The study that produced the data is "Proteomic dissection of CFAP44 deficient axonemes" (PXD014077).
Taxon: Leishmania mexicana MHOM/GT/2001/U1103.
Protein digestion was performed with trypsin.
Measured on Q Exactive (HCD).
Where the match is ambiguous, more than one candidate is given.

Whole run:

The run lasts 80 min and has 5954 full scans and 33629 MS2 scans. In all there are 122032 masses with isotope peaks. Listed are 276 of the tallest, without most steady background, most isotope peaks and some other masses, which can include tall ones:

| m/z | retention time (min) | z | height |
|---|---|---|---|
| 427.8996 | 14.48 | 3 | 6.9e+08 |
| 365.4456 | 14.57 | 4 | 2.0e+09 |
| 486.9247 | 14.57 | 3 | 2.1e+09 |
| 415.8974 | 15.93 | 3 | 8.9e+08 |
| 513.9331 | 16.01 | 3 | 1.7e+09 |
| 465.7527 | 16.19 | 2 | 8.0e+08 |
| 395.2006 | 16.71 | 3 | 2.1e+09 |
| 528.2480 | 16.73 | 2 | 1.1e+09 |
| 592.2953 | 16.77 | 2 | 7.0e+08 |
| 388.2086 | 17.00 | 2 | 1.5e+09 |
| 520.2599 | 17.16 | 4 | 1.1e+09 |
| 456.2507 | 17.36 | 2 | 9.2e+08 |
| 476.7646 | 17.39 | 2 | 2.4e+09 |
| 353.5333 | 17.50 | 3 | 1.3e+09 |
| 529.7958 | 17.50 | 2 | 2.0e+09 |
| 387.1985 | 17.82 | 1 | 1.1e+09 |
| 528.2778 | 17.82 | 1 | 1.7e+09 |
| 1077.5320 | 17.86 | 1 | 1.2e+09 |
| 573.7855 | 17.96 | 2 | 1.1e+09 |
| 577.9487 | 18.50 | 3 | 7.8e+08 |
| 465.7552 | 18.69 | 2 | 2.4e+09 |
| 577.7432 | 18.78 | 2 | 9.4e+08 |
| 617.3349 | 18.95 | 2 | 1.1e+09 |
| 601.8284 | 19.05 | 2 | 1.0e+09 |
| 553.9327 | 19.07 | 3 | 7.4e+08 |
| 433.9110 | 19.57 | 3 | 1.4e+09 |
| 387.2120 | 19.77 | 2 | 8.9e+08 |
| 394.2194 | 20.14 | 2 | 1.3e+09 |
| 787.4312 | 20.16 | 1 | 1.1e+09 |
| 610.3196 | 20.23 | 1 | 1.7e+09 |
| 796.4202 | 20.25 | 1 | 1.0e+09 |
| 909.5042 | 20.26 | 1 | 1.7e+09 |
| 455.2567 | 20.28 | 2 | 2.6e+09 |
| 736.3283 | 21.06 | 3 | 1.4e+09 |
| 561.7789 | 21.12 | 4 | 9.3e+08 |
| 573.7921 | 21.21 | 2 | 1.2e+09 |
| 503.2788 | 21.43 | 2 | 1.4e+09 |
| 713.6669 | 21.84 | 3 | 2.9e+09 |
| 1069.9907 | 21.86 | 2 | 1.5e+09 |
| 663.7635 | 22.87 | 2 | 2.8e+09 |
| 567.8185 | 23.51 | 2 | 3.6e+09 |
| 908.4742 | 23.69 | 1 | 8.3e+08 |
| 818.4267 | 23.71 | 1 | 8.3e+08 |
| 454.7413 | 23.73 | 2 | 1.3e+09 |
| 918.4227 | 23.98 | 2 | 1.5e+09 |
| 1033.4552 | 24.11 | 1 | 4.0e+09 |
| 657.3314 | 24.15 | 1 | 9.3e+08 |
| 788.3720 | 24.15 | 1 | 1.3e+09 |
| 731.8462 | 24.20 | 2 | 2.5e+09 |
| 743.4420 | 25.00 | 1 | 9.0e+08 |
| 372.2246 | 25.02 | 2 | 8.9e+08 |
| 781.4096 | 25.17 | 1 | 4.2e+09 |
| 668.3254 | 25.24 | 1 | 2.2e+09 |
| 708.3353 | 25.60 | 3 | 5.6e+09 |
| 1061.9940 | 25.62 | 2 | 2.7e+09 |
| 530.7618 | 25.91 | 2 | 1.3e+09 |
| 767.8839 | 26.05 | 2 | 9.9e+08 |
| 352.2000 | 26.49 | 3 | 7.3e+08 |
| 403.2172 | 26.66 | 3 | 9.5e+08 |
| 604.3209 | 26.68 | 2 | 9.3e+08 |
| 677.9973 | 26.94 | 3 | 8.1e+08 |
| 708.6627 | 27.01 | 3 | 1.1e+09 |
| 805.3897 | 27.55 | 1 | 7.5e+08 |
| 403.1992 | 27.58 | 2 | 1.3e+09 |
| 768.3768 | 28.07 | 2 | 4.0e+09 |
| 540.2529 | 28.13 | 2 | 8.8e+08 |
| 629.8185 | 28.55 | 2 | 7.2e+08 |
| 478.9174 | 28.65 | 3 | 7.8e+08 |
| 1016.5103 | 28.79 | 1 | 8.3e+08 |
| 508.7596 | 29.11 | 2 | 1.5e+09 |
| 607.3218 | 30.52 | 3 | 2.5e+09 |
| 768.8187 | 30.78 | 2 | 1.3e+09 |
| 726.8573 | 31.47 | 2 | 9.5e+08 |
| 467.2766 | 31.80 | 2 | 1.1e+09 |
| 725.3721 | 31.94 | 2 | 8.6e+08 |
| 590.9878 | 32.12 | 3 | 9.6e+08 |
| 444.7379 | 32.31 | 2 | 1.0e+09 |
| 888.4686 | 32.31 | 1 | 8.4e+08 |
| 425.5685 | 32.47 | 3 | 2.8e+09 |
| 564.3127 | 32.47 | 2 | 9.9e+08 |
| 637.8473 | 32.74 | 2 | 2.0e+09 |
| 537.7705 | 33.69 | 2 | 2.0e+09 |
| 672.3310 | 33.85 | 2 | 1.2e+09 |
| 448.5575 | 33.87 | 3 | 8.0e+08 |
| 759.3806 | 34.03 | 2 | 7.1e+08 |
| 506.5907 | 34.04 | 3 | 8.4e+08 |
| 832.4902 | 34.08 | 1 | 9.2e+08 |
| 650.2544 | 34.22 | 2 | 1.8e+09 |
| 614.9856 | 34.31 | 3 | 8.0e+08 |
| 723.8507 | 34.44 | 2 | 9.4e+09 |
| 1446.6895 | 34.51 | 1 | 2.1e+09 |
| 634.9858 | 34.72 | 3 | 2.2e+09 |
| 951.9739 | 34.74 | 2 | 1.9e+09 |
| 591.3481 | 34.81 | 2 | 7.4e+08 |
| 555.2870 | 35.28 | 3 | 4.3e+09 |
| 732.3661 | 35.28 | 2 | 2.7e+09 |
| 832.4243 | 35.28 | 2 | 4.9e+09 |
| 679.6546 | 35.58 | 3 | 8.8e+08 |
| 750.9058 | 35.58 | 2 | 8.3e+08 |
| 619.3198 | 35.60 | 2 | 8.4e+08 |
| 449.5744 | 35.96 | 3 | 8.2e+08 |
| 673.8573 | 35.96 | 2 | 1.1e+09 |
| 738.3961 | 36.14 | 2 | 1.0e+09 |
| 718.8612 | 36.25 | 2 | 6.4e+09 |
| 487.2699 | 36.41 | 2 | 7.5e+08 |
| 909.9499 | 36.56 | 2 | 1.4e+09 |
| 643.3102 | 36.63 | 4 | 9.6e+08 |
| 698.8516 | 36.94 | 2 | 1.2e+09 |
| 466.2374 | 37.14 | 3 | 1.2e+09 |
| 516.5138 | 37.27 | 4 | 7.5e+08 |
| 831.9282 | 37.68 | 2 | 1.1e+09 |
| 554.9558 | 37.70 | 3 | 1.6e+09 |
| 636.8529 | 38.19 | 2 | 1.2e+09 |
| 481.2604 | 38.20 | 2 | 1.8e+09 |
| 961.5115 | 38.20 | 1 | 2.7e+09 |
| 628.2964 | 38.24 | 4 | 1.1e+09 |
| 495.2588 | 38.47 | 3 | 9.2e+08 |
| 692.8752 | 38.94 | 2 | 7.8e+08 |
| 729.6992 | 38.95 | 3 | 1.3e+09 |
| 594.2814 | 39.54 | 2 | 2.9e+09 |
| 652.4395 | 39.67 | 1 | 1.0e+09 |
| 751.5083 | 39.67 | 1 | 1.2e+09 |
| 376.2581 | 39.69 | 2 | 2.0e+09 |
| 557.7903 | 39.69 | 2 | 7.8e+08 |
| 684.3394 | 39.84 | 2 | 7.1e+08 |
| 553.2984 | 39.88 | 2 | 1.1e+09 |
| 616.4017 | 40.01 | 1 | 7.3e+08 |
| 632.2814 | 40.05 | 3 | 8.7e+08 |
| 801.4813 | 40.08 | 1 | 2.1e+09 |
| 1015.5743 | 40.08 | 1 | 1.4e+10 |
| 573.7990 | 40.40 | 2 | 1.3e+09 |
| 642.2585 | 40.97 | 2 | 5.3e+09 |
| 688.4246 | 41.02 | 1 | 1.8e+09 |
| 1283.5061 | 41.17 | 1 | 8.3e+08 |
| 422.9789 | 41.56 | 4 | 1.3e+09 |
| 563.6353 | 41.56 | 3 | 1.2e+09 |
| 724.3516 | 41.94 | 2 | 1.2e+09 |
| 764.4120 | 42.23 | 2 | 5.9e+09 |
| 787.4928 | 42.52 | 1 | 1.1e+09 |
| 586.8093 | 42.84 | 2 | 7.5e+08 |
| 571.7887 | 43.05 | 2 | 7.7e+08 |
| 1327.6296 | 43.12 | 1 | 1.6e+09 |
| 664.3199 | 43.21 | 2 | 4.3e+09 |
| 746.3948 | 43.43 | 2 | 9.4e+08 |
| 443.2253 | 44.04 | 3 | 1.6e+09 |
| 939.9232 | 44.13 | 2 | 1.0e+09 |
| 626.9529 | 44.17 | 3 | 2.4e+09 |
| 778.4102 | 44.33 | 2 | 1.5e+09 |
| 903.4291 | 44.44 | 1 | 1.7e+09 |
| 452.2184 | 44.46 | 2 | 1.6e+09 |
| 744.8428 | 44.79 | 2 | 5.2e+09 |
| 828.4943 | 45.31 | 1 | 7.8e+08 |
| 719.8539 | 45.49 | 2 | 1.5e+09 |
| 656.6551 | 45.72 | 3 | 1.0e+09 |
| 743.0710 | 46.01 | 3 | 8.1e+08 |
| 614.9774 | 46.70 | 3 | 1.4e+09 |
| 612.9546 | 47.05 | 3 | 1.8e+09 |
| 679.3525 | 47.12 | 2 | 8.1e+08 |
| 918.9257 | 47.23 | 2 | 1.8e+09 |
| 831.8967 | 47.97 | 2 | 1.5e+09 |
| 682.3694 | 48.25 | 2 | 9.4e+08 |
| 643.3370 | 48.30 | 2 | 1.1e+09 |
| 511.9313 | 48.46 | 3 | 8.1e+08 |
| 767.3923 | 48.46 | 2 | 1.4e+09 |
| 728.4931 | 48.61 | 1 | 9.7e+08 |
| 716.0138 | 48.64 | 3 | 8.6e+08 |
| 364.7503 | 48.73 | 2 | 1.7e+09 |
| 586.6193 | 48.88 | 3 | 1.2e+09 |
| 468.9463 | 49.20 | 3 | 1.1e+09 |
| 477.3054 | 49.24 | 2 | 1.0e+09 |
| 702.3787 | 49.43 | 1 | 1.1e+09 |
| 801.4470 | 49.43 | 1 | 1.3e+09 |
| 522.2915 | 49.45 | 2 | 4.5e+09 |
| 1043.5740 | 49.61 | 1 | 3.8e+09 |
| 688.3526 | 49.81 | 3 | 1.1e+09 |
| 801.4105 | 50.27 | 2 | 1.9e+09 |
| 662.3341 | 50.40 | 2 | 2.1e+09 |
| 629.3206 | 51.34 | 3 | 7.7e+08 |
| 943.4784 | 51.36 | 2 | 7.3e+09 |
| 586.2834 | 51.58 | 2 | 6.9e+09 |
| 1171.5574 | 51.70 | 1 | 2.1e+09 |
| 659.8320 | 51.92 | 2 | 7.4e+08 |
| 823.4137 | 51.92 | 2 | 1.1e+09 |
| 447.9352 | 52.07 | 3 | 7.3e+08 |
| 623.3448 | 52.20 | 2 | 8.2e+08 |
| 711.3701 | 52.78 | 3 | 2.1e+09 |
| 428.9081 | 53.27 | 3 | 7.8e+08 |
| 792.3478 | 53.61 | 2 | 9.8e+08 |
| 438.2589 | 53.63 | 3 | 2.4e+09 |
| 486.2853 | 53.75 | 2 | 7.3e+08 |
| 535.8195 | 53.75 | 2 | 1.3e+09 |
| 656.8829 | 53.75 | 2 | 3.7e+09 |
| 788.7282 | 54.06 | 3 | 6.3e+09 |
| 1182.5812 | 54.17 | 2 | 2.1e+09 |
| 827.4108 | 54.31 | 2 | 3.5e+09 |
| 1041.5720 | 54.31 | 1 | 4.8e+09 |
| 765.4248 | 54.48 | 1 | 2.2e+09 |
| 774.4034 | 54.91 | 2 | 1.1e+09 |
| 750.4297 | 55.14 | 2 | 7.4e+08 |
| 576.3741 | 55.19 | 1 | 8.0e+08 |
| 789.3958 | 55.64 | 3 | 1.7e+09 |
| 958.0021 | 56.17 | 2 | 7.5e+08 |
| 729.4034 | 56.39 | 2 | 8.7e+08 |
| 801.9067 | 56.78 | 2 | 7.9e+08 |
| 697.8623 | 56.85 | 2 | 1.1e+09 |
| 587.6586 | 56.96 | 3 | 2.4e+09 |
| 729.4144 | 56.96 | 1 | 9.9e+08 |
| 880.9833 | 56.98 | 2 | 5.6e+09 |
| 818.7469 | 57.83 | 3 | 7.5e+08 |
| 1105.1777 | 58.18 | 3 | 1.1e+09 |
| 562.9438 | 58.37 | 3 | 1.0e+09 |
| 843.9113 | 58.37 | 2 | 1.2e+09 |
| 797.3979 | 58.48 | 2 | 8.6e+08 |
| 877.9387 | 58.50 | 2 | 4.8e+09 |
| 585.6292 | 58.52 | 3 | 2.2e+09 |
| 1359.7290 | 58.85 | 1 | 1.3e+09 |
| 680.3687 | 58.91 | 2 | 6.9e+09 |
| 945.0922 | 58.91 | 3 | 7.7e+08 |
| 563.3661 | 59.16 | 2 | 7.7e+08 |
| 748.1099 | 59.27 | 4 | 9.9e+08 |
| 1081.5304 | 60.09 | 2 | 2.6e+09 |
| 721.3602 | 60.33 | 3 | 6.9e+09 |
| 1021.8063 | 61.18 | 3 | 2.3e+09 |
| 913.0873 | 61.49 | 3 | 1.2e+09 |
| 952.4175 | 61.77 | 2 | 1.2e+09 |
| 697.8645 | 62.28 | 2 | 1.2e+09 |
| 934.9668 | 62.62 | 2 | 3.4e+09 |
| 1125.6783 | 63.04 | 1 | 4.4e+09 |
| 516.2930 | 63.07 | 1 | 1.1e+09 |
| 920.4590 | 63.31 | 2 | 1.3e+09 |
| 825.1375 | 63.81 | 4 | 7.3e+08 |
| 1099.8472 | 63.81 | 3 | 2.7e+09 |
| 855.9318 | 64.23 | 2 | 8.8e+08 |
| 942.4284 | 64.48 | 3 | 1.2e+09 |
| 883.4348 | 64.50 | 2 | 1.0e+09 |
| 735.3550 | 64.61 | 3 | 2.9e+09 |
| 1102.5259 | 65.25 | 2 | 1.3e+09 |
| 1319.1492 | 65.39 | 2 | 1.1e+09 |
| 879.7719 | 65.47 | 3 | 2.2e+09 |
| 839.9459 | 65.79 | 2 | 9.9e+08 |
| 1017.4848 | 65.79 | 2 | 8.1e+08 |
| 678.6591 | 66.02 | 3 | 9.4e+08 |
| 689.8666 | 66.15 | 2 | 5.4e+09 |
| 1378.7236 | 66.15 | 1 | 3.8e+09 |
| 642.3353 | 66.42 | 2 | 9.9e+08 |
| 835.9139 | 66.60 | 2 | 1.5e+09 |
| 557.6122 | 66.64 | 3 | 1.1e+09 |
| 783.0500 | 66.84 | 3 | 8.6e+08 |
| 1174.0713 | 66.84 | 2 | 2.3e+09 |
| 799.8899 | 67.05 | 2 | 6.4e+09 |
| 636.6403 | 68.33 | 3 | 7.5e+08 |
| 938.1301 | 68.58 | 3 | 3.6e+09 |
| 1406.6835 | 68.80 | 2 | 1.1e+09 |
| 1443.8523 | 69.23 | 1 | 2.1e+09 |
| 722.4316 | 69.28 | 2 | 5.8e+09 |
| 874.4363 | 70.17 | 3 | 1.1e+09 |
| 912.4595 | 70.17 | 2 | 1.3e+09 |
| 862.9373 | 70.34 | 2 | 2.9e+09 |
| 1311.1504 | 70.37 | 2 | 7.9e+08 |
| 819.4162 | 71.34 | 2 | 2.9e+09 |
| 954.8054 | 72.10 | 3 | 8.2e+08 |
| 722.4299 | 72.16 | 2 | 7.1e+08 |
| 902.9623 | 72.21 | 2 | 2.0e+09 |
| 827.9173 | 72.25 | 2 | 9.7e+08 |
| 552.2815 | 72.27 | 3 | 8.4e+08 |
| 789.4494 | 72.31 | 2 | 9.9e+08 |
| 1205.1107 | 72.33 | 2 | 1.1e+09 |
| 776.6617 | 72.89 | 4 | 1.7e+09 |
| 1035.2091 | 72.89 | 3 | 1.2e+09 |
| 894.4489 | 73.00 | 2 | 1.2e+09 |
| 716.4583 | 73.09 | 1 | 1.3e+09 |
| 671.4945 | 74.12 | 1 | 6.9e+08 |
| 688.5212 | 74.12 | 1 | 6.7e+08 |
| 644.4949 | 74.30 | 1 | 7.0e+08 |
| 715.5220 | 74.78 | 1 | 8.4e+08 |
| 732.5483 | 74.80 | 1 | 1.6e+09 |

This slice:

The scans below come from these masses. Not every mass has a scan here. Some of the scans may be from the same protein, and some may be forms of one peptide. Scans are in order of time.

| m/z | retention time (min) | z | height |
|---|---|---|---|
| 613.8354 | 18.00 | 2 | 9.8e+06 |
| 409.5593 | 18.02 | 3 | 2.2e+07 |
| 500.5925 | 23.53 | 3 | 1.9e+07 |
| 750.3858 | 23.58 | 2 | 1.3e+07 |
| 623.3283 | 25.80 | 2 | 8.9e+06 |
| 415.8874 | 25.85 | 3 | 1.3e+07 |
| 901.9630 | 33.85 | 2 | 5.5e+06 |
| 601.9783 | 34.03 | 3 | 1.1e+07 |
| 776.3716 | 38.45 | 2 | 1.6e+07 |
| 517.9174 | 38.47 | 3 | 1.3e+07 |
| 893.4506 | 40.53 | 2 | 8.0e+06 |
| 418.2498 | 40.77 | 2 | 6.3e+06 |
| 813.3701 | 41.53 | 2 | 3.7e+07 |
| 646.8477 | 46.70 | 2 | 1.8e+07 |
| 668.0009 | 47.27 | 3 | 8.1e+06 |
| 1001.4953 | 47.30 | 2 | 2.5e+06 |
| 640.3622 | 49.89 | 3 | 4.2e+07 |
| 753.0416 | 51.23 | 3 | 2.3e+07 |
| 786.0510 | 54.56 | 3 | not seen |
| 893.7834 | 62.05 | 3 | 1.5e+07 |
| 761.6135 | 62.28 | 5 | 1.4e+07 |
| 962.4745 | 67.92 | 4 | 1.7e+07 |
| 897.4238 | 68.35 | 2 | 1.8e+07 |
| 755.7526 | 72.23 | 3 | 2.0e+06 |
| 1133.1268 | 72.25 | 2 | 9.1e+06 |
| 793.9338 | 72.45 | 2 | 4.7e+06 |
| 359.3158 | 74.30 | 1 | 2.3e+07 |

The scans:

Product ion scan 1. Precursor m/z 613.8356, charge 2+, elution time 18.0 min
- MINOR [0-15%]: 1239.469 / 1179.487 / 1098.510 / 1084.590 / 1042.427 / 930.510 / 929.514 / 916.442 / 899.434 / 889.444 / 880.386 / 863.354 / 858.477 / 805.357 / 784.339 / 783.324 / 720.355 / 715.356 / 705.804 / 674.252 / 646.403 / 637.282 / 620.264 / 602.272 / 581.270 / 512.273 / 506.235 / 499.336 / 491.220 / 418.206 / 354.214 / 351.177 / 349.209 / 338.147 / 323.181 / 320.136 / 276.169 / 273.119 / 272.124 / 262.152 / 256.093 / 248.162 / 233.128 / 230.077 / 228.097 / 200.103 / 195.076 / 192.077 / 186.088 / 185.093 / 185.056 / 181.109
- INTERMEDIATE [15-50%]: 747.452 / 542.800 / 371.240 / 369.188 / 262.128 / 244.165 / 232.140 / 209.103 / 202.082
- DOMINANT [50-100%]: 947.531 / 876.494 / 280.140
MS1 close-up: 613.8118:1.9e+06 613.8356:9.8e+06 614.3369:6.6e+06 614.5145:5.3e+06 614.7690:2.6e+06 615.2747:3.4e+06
Best candidate: AAHAETFKPVR
Conf.: almost certain
Runners-up: -
From: Uncharacterized protein (LMXM_27_1950, E9AZ99)
Peaks accounted for:
947.531 y8
876.494 y7
280.140 b3
747.452 y6
209.103 int AH
542.800 y9++
371.240 y3
262.128 b3-H2O
646.403 y5
351.177 b4
181.109 int AH-CO
354.214 y3-NH3
320.136 int HAE-H2O
499.336 y4
858.477 y7-H2O
581.270 b6
338.147 int HAE
930.510 y8-NH3
276.169 int FK
929.514 y8-H2O
1084.590 y9
323.181 a4

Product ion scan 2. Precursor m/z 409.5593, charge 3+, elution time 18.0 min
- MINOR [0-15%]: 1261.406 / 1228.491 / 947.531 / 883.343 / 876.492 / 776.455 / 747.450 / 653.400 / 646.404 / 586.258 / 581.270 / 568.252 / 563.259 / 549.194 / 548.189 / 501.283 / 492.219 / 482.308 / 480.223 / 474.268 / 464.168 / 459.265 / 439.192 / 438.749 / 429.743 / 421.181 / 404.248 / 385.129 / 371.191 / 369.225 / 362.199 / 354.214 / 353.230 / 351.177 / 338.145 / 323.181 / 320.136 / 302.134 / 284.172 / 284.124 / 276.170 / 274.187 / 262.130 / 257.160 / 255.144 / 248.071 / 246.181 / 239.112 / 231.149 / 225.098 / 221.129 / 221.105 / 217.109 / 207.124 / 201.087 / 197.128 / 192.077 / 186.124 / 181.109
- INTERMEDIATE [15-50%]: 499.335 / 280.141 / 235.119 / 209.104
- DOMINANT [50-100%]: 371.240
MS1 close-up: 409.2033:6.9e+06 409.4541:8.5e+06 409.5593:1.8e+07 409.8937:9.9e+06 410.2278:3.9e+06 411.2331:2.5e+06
Same neutral mass as scan 1, in a different charge state and at about the same time. Recurring here: that scan's b4, b6, y3, y4, y5, y6, y7 and y8.
Best candidate: AAHAETFKPVR
Conf.: almost certain
Runners-up: -
From: Uncharacterized protein (LMXM_27_1950, E9AZ99)
Peaks accounted for:
371.240 y3
209.104 int AH
280.141 b3
499.335 y4
354.214 y3-NH3
947.531 y8
181.109 int AH-CO
262.130 b3-H2O
274.187 y2
320.136 int HAE-H2O
563.259 b6-H2O
876.492 y7
480.223 b5
351.177 b4
646.404 y5
353.230 y3-H2O
747.450 y6
197.128 int PV
257.160 y2-NH3
338.145 int HAE
482.308 y4-NH3
201.087 int AE
581.270 b6
186.124 y3++
439.192 int HAET
474.268 y8++
276.170 int FK
302.134 int AET
323.181 a4
284.124 int AET-H2O
362.199 y9+++
438.749 y7++
429.743 y7-H2O++

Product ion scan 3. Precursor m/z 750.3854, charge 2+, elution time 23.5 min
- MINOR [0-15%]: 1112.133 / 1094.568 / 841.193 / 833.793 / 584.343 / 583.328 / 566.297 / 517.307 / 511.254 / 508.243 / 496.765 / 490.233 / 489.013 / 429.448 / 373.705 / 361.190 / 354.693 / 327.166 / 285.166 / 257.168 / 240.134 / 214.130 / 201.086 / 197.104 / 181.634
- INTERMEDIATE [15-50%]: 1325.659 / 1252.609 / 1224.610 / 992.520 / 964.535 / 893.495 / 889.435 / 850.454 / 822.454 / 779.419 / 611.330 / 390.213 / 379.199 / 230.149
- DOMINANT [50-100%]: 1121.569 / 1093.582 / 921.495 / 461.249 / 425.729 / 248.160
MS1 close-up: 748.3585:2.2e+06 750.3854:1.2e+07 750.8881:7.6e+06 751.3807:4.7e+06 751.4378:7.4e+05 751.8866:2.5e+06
Best candidate: GRAPTGAPAAAAEMTK
Conf.: almost certain
Runners-up: -
From: 5-methyltetrahydropteroyltriglutamate--homocysteine S-methyltransferase (LMXM_30_0010, E9B1E9)
Peaks accounted for:
1121.569 b13
461.249 b11++
248.160 y2
425.729 b10++
1093.582 a13
921.495 b11
992.520 b12
850.454 b10
1224.610 a14
611.330 b7
964.535 a12
379.199 y3
893.495 a11
822.454 a10
1252.609 b14
889.435 y9
779.419 b9
390.213 b9++
230.149 y2-H2O
496.765 b12++
490.233 y4-H2O
583.328 a7
197.104 b2-NH3
240.134 int APA
511.254 int PAAAAE
508.243 y4
214.130 b2
354.693 b8++
285.166 b3
361.190 y3-H2O
201.086 int AE
327.166 int APTG

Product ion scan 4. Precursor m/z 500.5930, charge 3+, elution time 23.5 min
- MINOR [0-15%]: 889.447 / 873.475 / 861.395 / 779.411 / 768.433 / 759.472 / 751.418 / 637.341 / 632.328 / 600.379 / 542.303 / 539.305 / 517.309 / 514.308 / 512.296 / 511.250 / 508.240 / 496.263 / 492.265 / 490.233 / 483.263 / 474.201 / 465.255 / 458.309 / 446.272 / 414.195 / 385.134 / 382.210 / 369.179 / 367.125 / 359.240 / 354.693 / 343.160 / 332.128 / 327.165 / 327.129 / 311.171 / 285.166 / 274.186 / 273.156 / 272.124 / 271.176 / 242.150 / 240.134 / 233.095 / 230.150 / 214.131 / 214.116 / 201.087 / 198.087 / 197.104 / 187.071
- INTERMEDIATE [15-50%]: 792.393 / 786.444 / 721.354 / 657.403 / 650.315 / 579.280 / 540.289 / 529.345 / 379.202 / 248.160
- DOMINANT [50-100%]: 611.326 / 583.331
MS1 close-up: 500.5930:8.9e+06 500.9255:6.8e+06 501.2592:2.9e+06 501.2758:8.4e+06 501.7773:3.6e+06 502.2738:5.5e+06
Same neutral mass as scan 3, in a different charge state and at about the same time. Shared peaks include that scan's b3, b7, b8++, b9, y2, y3, y4 and y9.
Best candidate: GRAPTGAPAAAAEMTK
Conf.: almost certain
Runners-up: -
From: 5-methyltetrahydropteroyltriglutamate--homocysteine S-methyltransferase (LMXM_30_0010, E9B1E9)
Peaks accounted for:
583.331 a7
611.326 b7
540.289 b6
721.354 y7
792.393 y8
248.160 y2
650.315 y6
379.202 y3
579.280 y5
240.134 int APA
197.104 b2-NH3
508.240 y4
512.296 a6
311.171 int APAA
751.418 a9
343.160 int AAAE
889.447 y9
285.166 b3
511.250 int PAAAAE
201.087 int AE
272.124 int AAE
779.411 b9
483.263 b5
490.233 y4-H2O
214.131 b2
332.128 int AEM
230.150 y2-H2O
233.095 int MT
382.210 int PAAAA
327.165 int APTG
465.255 b5-H2O
354.693 b8++
Likely co-fragmented peptide: QSEGAAVAIR, 2+, precursor 501.27. Ions: y3 359.240, y4 458.309, y5 529.345, y6 600.379, y7 657.403, y8 786.444, y9 873.475

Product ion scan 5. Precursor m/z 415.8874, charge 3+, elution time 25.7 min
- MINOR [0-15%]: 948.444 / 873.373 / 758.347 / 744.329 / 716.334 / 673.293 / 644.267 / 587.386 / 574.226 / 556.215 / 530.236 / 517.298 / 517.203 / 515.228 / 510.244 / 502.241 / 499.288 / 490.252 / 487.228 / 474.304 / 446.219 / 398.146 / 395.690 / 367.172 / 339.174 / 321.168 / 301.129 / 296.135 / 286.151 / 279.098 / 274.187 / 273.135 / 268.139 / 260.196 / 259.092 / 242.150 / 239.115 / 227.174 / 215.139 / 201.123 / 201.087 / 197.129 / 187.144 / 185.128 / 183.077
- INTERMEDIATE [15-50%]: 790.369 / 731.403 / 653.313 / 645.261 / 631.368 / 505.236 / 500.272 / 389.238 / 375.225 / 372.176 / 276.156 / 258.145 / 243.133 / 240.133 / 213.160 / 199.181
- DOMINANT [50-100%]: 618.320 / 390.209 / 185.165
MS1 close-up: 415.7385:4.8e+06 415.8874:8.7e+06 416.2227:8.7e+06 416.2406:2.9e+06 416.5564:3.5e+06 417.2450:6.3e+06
Best candidate: ILAGTHYDVEK
Conf.: almost certain
Runners-up: -
From: Uncharacterized protein (LMXM_27_1950, E9AZ99)
Peaks accounted for:
258.145 y2-H2O
199.181 a2
653.313 y5
276.156 y2
790.369 y6
375.225 y3
395.690 y6++
242.150 int LAG
367.172 int AGTH
490.252 y4
296.135 int GTH
515.228 int HYDV
517.203 int THYD
510.244 y9++
948.444 y8
446.219 y7++
227.174 b2

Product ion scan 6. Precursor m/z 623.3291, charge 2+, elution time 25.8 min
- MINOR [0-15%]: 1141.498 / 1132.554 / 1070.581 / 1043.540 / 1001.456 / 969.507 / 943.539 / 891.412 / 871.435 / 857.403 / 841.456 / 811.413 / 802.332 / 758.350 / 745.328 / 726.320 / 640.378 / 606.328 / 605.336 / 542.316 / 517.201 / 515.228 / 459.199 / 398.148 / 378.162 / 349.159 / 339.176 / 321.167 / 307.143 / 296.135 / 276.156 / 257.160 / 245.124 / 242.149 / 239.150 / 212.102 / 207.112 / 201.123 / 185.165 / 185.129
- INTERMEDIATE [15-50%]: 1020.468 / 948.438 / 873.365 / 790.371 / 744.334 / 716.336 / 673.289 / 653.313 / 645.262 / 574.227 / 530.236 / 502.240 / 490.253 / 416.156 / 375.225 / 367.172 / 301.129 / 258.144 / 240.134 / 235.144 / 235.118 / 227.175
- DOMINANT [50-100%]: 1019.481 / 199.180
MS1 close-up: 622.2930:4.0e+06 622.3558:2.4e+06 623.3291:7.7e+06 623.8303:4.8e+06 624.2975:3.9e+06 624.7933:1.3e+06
Same neutral mass as scan 5, in a different charge state and at about the same time. Shared peaks include that scan's b2, y2, y3, y4, y5, y6 and y8.
Best candidate: ILAGTHYDVEK
Conf.: almost certain
Runners-up: -
From: Uncharacterized protein (LMXM_27_1950, E9AZ99)
Peaks accounted for:
199.180 a2
1019.481 y9
258.144 y2-H2O
653.313 y5
227.175 b2
790.371 y6
490.253 y4
367.172 int AGTH
416.156 int HYD
948.438 y8
375.225 y3
276.156 y2
1001.456 y9-H2O
242.149 int LAG
871.435 b8
1132.554 y10
296.135 int GTH
517.201 int THYD
891.412 y7
515.228 int HYDV
459.199 int GTHY

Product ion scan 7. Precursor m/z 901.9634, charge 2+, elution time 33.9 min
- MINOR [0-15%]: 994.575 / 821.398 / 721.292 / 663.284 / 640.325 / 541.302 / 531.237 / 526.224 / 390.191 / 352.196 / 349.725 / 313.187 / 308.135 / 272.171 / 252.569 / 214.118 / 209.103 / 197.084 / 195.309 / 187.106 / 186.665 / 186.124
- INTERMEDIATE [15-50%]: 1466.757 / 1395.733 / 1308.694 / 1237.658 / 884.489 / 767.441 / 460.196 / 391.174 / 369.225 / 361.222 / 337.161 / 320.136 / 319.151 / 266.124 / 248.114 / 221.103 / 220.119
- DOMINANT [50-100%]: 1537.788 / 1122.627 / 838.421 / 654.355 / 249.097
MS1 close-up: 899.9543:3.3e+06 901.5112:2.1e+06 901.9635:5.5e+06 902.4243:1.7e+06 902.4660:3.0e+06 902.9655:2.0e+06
Best candidate: QHAASADGAVQLPTSPPR
Conf.: almost certain
Runners-up: -
From: Uncharacterized protein (LMXM_27_1950, E9AZ99)
Peaks accounted for:
249.097 b2-NH3
1122.627 y11
654.355 y6
1537.788 y16
320.136 b3-NH3
1466.757 y15
248.114 b2-H2O
1395.733 y14
1237.658 y12
266.124 b2
369.225 y3
337.161 b3
391.174 b4-NH3
319.151 b3-H2O
1308.694 y13
767.441 y7
390.191 b4-H2O
994.575 y9
352.196 y3-NH3
721.292 b8-NH3
272.171 y2
663.284 b7-H2O
209.103 int HA

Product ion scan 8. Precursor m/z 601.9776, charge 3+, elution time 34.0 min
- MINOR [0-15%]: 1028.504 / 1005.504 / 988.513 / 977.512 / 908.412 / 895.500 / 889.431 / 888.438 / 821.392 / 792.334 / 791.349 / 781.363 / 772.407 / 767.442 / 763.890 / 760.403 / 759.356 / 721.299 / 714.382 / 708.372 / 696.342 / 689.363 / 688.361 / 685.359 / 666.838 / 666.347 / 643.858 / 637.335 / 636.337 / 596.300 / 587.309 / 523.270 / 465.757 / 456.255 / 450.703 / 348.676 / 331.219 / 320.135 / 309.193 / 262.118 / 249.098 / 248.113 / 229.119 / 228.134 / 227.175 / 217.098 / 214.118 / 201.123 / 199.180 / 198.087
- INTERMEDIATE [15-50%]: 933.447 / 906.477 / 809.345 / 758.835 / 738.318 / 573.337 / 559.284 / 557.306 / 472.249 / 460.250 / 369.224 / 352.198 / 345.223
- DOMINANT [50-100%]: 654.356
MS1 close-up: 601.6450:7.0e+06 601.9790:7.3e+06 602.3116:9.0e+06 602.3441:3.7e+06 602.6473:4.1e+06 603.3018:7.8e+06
Best candidate: QHAASADGAVQLPTSPPR isolated at M+1
Conf.: highly likely
Runners-up: -
From: Uncharacterized protein (LMXM_27_1950, E9AZ99)
Peaks accounted for:
654.356 y6
809.345 b9
352.198 y3-NH3
557.306 y5
738.318 b8
369.224 y3
456.255 y4
249.098 b2-NH3
791.349 b9-H2O
895.500 y8
767.442 y7
721.299 b8-NH3
637.335 y6-NH3
792.334 b9-NH3
320.135 b3-NH3
689.363 y14-H2O++
760.403 y16-H2O++
228.134 int GAV
636.337 y6-H2O
781.363 a9
908.412 b10
248.113 b2-H2O

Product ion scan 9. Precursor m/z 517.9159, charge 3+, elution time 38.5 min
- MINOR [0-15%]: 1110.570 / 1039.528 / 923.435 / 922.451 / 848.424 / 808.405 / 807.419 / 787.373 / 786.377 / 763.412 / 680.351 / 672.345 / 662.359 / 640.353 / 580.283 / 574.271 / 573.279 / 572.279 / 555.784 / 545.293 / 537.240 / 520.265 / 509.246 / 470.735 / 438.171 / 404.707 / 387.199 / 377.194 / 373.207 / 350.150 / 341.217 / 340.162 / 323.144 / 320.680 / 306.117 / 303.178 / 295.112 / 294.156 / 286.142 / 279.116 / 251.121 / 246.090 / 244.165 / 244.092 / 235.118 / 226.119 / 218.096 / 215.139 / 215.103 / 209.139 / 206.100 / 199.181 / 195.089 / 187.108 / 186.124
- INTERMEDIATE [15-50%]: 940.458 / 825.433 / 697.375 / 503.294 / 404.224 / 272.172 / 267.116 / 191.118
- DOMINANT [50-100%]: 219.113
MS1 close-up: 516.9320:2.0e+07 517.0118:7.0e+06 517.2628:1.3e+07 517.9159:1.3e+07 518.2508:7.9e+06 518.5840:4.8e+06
Best candidate: YMFAVDQGHVTQR
Conf.: almost certain
Runners-up: -
From: Uncharacterized protein (LMXM_27_1950, E9AZ99)
Peaks accounted for:
219.113 int FA
267.116 a2
940.458 y8
697.375 y6
825.433 y7
404.224 y3
503.294 y4
191.118 int FA-CO
1039.528 y9
808.405 y7-NH3
640.353 y5
251.121 int MF-CO
295.112 b2
279.116 int MF
404.707 y7-NH3++
195.089 int GH
470.735 y8++
303.178 y2
923.435 y8-NH3
1110.570 y10
438.171 int DQGH
286.142 int AVD
555.784 y10++
244.092 int DQ
323.144 int QGH
807.419 y7-H2O
320.680 y5++
387.199 y3-NH3
520.265 y9++
294.156 int GHV
187.108 int VD-CO
215.103 int VD
922.451 y8-H2O
680.351 y6-NH3

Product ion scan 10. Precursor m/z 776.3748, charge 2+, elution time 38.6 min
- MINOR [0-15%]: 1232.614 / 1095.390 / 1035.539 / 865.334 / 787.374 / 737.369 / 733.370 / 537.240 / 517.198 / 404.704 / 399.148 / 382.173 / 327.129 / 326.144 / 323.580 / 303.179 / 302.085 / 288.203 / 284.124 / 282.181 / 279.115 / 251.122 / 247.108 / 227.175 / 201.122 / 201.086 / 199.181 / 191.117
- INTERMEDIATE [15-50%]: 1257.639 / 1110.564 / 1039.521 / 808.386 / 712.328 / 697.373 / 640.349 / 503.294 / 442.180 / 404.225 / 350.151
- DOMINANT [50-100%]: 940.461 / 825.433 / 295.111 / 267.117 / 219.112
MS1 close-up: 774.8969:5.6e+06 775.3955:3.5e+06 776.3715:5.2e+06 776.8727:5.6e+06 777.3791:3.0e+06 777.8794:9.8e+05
Same neutral mass as scan 9, in a different charge state and at about the same time. Shared peaks include scan 9's y3, y4, y5, y6, y7, y8, y9 and y10.
Best candidate: YMFAVDQGHVTQR
Conf.: almost certain
Runners-up: -
From: Uncharacterized protein (LMXM_27_1950, E9AZ99)
Peaks accounted for:
219.112 int FA
267.117 a2
940.461 y8
825.433 y7
295.111 b2
1257.639 y11
697.373 y6
1039.521 y9
1110.564 y10
404.225 y3
442.180 b3
640.349 y5
350.151 int MFA
503.294 y4
191.117 int FA-CO
279.115 int MF
251.122 int MF-CO
404.704 y7-NH3++
303.179 y2
201.122 int VT

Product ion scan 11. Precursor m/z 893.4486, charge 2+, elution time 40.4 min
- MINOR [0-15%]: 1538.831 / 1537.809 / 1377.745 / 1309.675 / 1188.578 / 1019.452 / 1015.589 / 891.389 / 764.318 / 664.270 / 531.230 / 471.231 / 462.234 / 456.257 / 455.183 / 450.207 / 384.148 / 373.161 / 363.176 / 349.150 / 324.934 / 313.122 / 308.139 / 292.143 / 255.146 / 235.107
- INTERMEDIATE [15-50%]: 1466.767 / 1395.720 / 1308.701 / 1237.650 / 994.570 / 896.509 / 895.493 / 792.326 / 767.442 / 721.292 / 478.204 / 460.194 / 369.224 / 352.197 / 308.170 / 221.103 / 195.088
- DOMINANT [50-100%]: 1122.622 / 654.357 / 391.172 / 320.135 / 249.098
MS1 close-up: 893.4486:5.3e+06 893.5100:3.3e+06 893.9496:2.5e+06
Compared with scan 7, this peptide measures about 17.03 Da lighter. The peaks in common include that scan's y7, y9, y11, y12, y13, y14, y15 and y16. Moved by the same mass: that scan's b2 to 249.098, b3 to 320.135.
Best candidate: (pyro)-QHAASADGAVQLPTSPPR
Conf.: almost certain
Runners-up: -
From: Uncharacterized protein (LMXM_27_1950, E9AZ99)
Peaks accounted for:
320.135 b3
249.098 b2
654.357 y6
1122.622 y11
391.172 b4
221.103 a2
460.194 b5-H2O
1308.701 y13
1237.650 y12
1395.720 y14
1466.767 y15
895.493 y8
369.224 y3
721.292 b8
792.326 b9
994.570 y9
352.197 y3-NH3
767.442 y7
478.204 b5
1019.452 b11
664.270 b7
1537.809 y16
531.230 b6-H2O
891.389 b10
363.176 a4
292.143 a3
450.207 a5
456.257 y4
373.161 b4-H2O
255.146 y2-NH3

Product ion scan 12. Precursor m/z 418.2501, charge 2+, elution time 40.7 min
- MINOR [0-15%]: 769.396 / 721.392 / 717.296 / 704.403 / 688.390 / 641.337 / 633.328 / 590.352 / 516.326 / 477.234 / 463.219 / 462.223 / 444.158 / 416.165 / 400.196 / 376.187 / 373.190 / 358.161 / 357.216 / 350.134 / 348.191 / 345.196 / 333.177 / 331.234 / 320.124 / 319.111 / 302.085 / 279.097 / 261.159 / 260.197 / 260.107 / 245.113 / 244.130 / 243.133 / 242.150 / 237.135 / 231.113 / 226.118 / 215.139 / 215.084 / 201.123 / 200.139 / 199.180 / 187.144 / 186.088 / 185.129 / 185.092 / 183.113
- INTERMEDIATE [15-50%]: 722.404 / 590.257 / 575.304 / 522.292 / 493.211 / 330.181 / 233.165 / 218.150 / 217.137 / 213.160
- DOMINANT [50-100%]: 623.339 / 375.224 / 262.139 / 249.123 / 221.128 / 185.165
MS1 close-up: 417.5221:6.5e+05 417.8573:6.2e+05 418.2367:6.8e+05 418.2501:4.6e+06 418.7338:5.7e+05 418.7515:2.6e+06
Best candidate: IVTFIDK
Conf.: about even
Runners-up: LVTFLDK, about even
Mass alone cannot separate the I and L versions.
From: Proteophosphoglycan ppg4 (LMXM_06_0790, E9AKV7)
Peaks accounted for, taking the likeliest candidate:
262.139 y2
185.165 a2
375.224 y3
623.339 y5
330.181 int VTF-H2O
722.404 y6
522.292 y4
213.160 b2
244.130 y2-H2O
376.187 int FID
704.403 y6-H2O
477.234 int TFID
357.216 y3-H2O
348.191 int VTF
245.113 y2-NH3

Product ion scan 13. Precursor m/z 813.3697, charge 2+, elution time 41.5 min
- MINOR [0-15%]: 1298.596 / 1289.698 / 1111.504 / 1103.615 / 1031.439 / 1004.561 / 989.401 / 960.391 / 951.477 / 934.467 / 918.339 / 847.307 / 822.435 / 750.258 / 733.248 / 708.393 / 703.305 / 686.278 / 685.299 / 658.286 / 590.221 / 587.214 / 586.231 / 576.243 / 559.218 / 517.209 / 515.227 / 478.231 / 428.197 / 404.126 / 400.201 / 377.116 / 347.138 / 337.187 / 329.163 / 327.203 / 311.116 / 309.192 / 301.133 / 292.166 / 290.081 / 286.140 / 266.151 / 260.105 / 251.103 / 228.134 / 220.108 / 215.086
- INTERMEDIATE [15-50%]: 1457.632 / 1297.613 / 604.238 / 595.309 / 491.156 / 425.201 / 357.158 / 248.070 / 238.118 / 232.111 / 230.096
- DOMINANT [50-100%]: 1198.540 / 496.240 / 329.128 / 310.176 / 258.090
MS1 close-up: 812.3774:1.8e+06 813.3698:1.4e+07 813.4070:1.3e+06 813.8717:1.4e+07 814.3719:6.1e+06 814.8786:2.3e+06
Best candidate: APC(cam)VSC(cam)ENIVADYK
Conf.: almost certain
Runners-up: -
From: Uncharacterized protein (LMXM_27_1950, E9AZ99)
Peaks accounted for:
329.128 b3
310.176 y2
258.090 int PC(cam)
496.240 y4
1198.540 y10
232.111 int C(cam)V-CO
595.309 y5
230.096 int PC(cam)-CO
425.201 y3
491.156 int SC(cam)EN
357.158 int PC(cam)V
1297.613 y11
248.070 int SC(cam)
1457.632 y12
404.126 int C(cam)EN
428.197 b4
1111.504 y9
708.393 y6
822.435 y7
517.209 int C(cam)ENI
286.140 int VAD
400.201 a4
347.138 int C(cam)VS
918.339 b8
292.166 y2-H2O
311.116 b3-H2O
951.477 y8
1031.439 b9
290.081 int C(cam)E
301.133 a3
515.227 b5
327.203 int NIV
260.105 int C(cam)V
478.231 y4-H2O
228.134 int NI

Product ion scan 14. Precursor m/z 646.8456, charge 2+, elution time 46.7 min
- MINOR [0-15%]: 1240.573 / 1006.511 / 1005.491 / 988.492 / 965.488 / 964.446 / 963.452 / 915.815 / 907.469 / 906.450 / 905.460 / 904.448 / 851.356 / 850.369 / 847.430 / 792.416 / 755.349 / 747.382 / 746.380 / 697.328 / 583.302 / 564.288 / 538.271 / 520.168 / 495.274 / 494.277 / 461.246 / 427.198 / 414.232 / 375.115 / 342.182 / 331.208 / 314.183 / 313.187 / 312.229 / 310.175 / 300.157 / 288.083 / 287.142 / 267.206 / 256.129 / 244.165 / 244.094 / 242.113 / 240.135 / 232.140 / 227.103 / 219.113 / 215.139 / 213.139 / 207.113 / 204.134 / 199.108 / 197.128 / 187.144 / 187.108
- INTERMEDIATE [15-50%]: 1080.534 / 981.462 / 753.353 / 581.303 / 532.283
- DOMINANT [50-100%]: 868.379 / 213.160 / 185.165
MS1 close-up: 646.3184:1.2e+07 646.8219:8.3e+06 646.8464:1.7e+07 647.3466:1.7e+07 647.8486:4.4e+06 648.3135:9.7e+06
Best candidate: VLVLN(deam)GDSYVGR
Conf.: almost certain
Runners-up: -
From: Uncharacterized protein (LMXM_27_1950, E9AZ99)
Peaks accounted for:
213.160 b2
185.165 a2
868.379 y8
581.303 y5
753.353 y7
981.462 y9
1080.534 y10
312.229 b3
851.356 y8-NH3
964.446 y9-NH3
232.140 y2
331.208 y3
963.452 y9-H2O
288.083 int N(deam)GD
850.369 y8-H2O
314.183 y3-NH3
375.115 int N(deam)GDS
494.277 y4

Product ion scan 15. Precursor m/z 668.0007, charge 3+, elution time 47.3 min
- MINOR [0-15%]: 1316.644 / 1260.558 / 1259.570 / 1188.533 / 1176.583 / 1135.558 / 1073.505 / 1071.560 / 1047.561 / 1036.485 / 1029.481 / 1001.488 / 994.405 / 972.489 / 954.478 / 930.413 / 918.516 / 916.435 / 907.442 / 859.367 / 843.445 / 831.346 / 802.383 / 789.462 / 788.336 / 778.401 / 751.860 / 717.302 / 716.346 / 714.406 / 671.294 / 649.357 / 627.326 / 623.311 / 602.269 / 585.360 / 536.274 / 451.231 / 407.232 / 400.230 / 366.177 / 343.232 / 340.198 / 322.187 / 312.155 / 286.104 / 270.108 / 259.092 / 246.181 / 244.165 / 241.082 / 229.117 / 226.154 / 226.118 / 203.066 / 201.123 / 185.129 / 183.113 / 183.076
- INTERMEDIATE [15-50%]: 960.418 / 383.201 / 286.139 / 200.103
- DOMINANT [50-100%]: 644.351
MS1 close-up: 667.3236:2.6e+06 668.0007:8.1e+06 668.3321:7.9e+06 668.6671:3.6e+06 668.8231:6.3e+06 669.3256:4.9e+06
Best candidate: VADLTAADAC(cam)RVDPFPQR
Conf.: highly likely
Runners-up: -
From: 5-methyltetrahydropteroyltriglutamate--homocysteine S-methyltransferase (LMXM_30_0010, E9B1E9)
Peaks accounted for:
644.351 y5
286.139 b3
383.201 y3-NH3
400.230 y3
802.383 y14++
623.311 y10++
907.442 y16-H2O++
312.155 int VDP
1001.488 precursor++
627.326 y5-NH3
751.860 y13++
916.435 y16++
716.346 y12++

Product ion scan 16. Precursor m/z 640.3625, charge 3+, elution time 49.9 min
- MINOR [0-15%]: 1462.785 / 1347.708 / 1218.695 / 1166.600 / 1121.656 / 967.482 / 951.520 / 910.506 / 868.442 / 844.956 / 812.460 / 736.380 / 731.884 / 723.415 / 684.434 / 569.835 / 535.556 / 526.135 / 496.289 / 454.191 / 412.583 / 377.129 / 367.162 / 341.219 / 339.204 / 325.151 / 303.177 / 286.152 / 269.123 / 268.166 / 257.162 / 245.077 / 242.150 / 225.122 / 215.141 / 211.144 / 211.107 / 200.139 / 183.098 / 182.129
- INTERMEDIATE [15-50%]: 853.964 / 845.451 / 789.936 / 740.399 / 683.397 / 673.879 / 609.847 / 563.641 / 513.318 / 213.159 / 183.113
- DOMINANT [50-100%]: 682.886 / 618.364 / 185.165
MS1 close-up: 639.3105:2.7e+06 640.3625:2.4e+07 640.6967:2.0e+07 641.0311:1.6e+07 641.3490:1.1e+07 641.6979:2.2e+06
Best candidate: VIQVDEPGLREGLPLQR
Conf.: almost certain
Runners-up: -
From: 5-methyltetrahydropteroyltriglutamate--homocysteine S-methyltransferase (LMXM_30_0010, E9B1E9)
Peaks accounted for:
618.364 y11++
185.165 a2
682.886 y12++
853.964 y15++
789.936 y14++
740.399 y13++
845.451 y15-NH3++
513.318 y4
609.847 y11-NH3++
673.879 y12-H2O++
213.159 b2
844.956 y15-H2O++
341.219 b3
1218.695 y11-NH3
242.150 int IQ
812.460 y7
496.289 y4-NH3
1121.656 y10-NH3
245.077 int DE
286.152 y2-NH3
951.520 b9
569.835 y10++
1462.785 y13-NH3
910.506 y16++
303.177 y2
257.162 y4++
731.884 y13-NH3++
339.204 int PLQ
268.166 int PGL
211.144 int LP

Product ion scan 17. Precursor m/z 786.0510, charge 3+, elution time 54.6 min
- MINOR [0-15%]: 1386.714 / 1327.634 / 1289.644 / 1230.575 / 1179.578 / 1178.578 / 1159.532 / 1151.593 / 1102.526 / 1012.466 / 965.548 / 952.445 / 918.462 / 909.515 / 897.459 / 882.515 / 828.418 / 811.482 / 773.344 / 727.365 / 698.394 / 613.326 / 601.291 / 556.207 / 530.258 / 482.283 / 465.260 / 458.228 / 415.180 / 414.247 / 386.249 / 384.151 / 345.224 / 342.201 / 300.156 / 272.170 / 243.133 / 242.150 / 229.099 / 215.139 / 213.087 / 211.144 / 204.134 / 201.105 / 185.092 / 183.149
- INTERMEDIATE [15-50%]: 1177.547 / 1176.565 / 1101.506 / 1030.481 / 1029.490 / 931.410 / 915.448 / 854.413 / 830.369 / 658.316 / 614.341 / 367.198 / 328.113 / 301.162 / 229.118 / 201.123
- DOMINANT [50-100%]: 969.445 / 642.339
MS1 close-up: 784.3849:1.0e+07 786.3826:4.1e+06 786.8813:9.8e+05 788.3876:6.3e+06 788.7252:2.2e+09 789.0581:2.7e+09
Best candidate: no confident match
Part of the spectrum fits: LDIEGLTGDGAYYGK, 2+, precursor 786.38. Ions: y2 204.134, b2 229.118, b3 342.201, y3 367.198, y4 530.258, y6 658.316, y7 773.344, y8 830.369, y9 931.410

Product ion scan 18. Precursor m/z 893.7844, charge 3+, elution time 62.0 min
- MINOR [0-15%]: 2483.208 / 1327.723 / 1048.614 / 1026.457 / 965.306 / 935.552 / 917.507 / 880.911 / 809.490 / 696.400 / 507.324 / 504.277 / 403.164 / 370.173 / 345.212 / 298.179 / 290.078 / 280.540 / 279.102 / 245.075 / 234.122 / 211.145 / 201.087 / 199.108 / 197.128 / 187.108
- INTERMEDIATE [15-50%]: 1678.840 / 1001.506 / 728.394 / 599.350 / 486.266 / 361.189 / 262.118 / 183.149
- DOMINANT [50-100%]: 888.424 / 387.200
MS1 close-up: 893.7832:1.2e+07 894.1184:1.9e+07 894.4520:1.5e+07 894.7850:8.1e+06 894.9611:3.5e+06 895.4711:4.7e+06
Best candidate: LPLSLREPAAGEDEAELC(cam)ELVPDR
Conf.: highly likely
Runners-up: -
From: Uncharacterized protein (LMXM_27_1950, E9AZ99)
Peaks accounted for:
387.200 y3
888.424 y7
183.149 a2
1001.506 y8
486.266 y4
599.350 y5
728.394 y6
1678.840 b16
370.173 y3-NH3
403.164 int ELC(cam)
1048.614 b10
809.490 b7
290.078 int C(cam)E
211.145 b2
696.400 int PLSLRE
201.087 int EA
197.128 int VP
245.075 int ED
298.179 int PLS

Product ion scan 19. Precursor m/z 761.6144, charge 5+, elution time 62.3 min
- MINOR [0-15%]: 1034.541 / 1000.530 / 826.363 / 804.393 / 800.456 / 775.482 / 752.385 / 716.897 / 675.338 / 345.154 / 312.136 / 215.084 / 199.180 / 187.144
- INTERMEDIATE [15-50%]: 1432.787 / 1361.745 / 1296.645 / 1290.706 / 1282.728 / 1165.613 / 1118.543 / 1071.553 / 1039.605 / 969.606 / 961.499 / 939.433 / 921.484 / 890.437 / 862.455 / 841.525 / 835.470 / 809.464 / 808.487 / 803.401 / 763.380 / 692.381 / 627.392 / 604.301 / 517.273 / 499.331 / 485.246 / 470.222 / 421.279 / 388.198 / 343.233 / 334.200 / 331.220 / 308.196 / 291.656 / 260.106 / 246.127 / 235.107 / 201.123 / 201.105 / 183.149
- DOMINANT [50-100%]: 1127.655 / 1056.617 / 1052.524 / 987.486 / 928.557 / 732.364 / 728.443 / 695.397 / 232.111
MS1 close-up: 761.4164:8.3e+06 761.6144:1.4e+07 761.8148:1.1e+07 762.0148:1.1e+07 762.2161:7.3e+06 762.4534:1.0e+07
Best candidate: C(cam)VKPPIIVGDISRPHPMTVSWAAYAQSLTQRPVK isolated at M+1
Conf.: almost certain
Runners-up: -
From: 5-methyltetrahydropteroyltriglutamate--homocysteine S-methyltransferase (LMXM_30_0010, E9B1E9)
Peaks accounted for:
928.557 y8
232.111 a2
1127.655 y10
728.443 y6
695.397 b6
1056.617 y9
1290.706 y11
260.106 b2
1361.745 y12
841.525 y7
808.487 b7
485.246 b4
835.470 b15++
308.196 int PPI
1039.605 y9-NH3
235.107 int AY
343.233 y3
388.198 b3
291.656 b5++
499.331 y4
627.392 y5
1432.787 y13
421.279 int PPII
201.123 int IS
345.154 int SWA
716.897 y13++

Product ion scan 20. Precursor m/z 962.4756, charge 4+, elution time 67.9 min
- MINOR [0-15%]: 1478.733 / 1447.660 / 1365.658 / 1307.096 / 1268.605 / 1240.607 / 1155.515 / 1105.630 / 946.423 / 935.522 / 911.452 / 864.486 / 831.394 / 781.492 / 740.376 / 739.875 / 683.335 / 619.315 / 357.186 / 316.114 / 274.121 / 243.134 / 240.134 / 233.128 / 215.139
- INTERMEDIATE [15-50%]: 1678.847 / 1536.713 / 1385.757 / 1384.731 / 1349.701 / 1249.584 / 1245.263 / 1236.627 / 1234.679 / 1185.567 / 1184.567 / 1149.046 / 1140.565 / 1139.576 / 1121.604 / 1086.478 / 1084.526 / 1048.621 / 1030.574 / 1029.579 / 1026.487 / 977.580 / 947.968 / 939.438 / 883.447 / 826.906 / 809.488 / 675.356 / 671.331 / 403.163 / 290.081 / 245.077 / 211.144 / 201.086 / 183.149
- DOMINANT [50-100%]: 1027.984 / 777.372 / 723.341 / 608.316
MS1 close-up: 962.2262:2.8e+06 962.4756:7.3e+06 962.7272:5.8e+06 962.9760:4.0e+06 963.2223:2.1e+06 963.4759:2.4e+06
Best candidate: LPLSLREPAAGEDEAELC(cam)ELVPDRVFTDDAYAQR isolated at M+1
Conf.: almost certain
Runners-up: -
From: Uncharacterized protein (LMXM_27_1950, E9AZ99)
Peaks accounted for:
608.316 y5
723.341 y6
777.372 y13++
1027.984 y17++
183.149 a2
1084.526 y18++
671.331 y11++
883.447 y15++
211.144 b2
403.163 int ELC(cam)
947.968 y16++
826.906 y14++
290.081 int C(cam)E
1536.713 y13-NH3
1184.567 y20++
245.077 int ED
1149.046 y19++
1349.701 b13
977.580 b9
1048.621 b10
201.086 int EA
809.488 b7
675.356 b13++
1086.478 y9
1234.679 b12
316.114 int DEA
1105.630 b11
781.492 a7
274.121 int LC(cam)
740.376 b14++ 13C
215.139 int EL-CO
739.875 b14++
357.186 y3-NH3
243.134 int EL
240.134 int PAA

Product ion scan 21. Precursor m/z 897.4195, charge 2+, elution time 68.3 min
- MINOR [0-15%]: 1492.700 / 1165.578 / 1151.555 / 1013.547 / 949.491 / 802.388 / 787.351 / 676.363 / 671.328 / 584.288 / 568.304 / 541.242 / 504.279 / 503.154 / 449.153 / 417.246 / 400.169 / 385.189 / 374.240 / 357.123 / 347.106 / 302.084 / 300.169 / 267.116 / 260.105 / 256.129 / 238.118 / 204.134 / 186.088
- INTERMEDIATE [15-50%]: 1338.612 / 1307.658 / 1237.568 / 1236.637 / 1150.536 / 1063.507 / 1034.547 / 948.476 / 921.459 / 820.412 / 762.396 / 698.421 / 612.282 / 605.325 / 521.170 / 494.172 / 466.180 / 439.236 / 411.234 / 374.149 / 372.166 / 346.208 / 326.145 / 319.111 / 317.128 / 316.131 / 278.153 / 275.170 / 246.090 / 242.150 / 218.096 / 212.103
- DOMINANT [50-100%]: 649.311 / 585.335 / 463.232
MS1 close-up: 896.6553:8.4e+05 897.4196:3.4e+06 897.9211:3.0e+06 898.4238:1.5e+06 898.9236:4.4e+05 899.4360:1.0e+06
Best candidate: AVMGPTSSDWLWGQMK
Conf.: almost certain
Runners-up: -
From: Uncharacterized protein (LMXM_27_1950, E9AZ99)
Peaks accounted for:
649.311 y5
463.232 y4
762.396 y6
1237.568 y10
948.476 y7
1338.612 y11
1150.536 y9
372.166 int WGQ
1063.507 y8
278.153 y2
256.129 int GPT
385.189 int VMGP
1492.700 y13
238.118 int GPT-H2O
Likely co-fragmented peptide: NMAGLAAMLTGSATSAAAGK, 2+, precursor 897.45. Ions: y2 204.134, b2 246.090, y3 275.170, b3 317.128, y4 346.208, b4 374.149, y5 417.246, y6 504.279, y7 605.325, y8 676.363, y10 820.412, y11 921.459, y12 1034.547, y15 1307.658

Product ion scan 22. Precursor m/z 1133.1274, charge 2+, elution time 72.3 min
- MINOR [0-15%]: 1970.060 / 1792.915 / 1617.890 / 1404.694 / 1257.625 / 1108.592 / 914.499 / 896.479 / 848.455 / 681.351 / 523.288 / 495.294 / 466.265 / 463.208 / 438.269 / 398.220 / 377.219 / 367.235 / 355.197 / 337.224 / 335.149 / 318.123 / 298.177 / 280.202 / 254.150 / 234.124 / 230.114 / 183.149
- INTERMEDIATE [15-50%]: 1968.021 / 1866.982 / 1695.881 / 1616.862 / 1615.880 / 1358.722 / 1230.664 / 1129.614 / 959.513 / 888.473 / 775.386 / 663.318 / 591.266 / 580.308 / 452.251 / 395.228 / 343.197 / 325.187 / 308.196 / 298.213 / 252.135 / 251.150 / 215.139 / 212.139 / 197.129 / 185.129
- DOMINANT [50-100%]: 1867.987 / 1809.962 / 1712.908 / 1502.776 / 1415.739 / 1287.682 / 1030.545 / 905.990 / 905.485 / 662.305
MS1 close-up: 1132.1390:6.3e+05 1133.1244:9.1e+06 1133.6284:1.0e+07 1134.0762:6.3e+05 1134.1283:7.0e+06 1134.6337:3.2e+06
Best candidate: ALITGPPLSGAGTVAALLAQQC(cam)R
Conf.: almost certain
Runners-up: -
From: Uncharacterized protein (LMXM_27_1950, E9AZ99)
Peaks accounted for:
905.990 y18++ 13C
1415.739 y14
1712.908 y17
1502.776 y15
1287.682 y12
1030.545 y9
905.485 y18++
662.305 y5
1809.962 y18
1867.987 y19 13C
775.386 y6
959.513 y8
1129.614 y10
308.196 int PPL
1358.722 y13
395.228 int PPLS
1866.982 y19
591.266 y4
185.129 b2
888.473 y7
1230.664 y11
215.139 int IT
1968.021 y20
252.135 int GPP
1695.881 y17-NH3
197.129 int IT-H2O
343.197 int TVAA
452.251 int PPLSG
298.213 b3
230.114 int AGT
463.208 y3
280.202 b3-H2O
335.149 y2
896.479 y18-H2O++
298.177 int PLS
318.123 y2-NH3
438.269 b5-H2O
355.197 int PLSG
523.288 int PPLSGA

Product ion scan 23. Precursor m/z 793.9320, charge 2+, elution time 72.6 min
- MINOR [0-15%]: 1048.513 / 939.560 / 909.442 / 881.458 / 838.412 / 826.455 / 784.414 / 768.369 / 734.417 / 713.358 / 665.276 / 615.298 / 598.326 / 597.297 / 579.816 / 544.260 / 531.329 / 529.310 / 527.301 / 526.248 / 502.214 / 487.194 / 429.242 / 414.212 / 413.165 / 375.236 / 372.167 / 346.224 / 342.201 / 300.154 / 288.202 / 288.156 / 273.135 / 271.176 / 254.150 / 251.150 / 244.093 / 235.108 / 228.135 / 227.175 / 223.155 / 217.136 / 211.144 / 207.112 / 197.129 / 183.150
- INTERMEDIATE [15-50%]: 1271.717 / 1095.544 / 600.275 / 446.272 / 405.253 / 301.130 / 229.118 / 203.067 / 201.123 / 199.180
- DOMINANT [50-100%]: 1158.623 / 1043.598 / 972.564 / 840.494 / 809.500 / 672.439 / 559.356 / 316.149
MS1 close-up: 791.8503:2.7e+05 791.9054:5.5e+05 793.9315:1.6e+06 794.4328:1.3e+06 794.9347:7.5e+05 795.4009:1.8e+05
Best candidate: SDLLDAYHLLASLR
Conf.: almost certain
Runners-up: -
From: 5-methyltetrahydropteroyltriglutamate--homocysteine S-methyltransferase (LMXM_30_0010, E9B1E9)
Peaks accounted for:
1158.623 y10
809.500 y7
672.439 y6
559.356 y5
972.564 y8
316.149 b3
1043.598 y9
1271.717 y11
203.067 b2
446.272 y4
405.253 y7++
229.118 int DL
201.123 int SL
301.130 int YH
199.180 int LL-CO
375.236 y3
251.150 int HL
414.212 int YHL
342.201 int DLL
487.194 int DAYH
544.260 b5
372.167 int AYH
207.112 int AY-CO
288.202 y2
223.155 int HL-CO
273.135 int YH-CO
227.175 int LL
271.176 y2-NH3
526.248 b5-H2O
579.816 y10++
300.154 int LDA
288.156 a3
235.108 int AY
615.298 b6

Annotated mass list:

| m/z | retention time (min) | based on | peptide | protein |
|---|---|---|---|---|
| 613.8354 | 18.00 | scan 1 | AAHAETFKPVR | Uncharacterized protein (E9AZ99) |
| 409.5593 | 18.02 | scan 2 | AAHAETFKPVR | Uncharacterized protein (E9AZ99) |
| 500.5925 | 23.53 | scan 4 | GRAPTGAPAAAAEMTK | 5-methyltetrahydropteroyltriglutamate--homocysteine S-methyltransferase (E9B1E9) |
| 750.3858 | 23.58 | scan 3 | GRAPTGAPAAAAEMTK | 5-methyltetrahydropteroyltriglutamate--homocysteine S-methyltransferase (E9B1E9) |
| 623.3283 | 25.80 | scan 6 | ILAGTHYDVEK | Uncharacterized protein (E9AZ99) |
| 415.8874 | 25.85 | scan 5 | ILAGTHYDVEK | Uncharacterized protein (E9AZ99) |
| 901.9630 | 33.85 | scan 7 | QHAASADGAVQLPTSPPR | Uncharacterized protein (E9AZ99) |
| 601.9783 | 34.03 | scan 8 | QHAASADGAVQLPTSPPR isolated at M+1 | Uncharacterized protein (E9AZ99) |
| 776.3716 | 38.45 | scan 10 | YMFAVDQGHVTQR | Uncharacterized protein (E9AZ99) |
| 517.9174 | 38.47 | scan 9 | YMFAVDQGHVTQR | Uncharacterized protein (E9AZ99) |
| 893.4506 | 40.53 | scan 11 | (pyro)-QHAASADGAVQLPTSPPR | Uncharacterized protein (E9AZ99) |
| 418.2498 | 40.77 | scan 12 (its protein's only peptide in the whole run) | IVTFIDK (I or L uncertain) | Proteophosphoglycan ppg4 (E9AKV7) (rests on one peptide) |
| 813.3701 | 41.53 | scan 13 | APC(cam)VSC(cam)ENIVADYK | Uncharacterized protein (E9AZ99) |
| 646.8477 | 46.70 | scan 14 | VLVLN(deam)GDSYVGR | Uncharacterized protein (E9AZ99) |
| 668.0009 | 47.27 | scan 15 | VADLTAADAC(cam)RVDPFPQR | 5-methyltetrahydropteroyltriglutamate--homocysteine S-methyltransferase (E9B1E9) |
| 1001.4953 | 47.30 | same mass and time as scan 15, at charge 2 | VADLTAADAC(cam)RVDPFPQR | 5-methyltetrahydropteroyltriglutamate--homocysteine S-methyltransferase (E9B1E9) |
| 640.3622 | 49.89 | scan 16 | VIQVDEPGLREGLPLQR | 5-methyltetrahydropteroyltriglutamate--homocysteine S-methyltransferase (E9B1E9) |
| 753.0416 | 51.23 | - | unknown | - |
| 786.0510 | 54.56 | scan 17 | unknown | - |
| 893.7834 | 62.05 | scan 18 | LPLSLREPAAGEDEAELC(cam)ELVPDR | Uncharacterized protein (E9AZ99) |
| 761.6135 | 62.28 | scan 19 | C(cam)VKPPIIVGDISRPHPMTVSWAAYAQSLTQRPVK isolated at M+1 | 5-methyltetrahydropteroyltriglutamate--homocysteine S-methyltransferase (E9B1E9) |
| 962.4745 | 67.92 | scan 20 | LPLSLREPAAGEDEAELC(cam)ELVPDRVFTDDAYAQR isolated at M+1 | Uncharacterized protein (E9AZ99) |
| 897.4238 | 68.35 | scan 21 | AVMGPTSSDWLWGQMK | Uncharacterized protein (E9AZ99) |
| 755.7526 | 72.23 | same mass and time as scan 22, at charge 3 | ALITGPPLSGAGTVAALLAQQC(cam)R | Uncharacterized protein (E9AZ99) |
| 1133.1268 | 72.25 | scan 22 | ALITGPPLSGAGTVAALLAQQC(cam)R | Uncharacterized protein (E9AZ99) |
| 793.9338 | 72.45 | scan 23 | SDLLDAYHLLASLR | 5-methyltetrahydropteroyltriglutamate--homocysteine S-methyltransferase (E9B1E9) |
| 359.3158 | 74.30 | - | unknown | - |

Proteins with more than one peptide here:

- Scans 1, 2, 5, 6, 7, 8, 9, 10, 11, 13, 14, 18, 20, 21 and 22: 10 peptides of Uncharacterized protein (LMXM_27_1950, E9AZ99). These scans cover residues 4-15, 46-61, 96-113, 173-183, 263-296, 389-401 and 510-557 of its 1521 residues.
- Scans 3, 4, 15, 16, 19 and 23: 5 peptides of 5-methyltetrahydropteroyltriglutamate--homocysteine S-methyltransferase (LMXM_30_0010, E9B1E9). These scans cover residues 105-120, 310-323, 410-427, 530-563 and 609-625 of its 770 residues.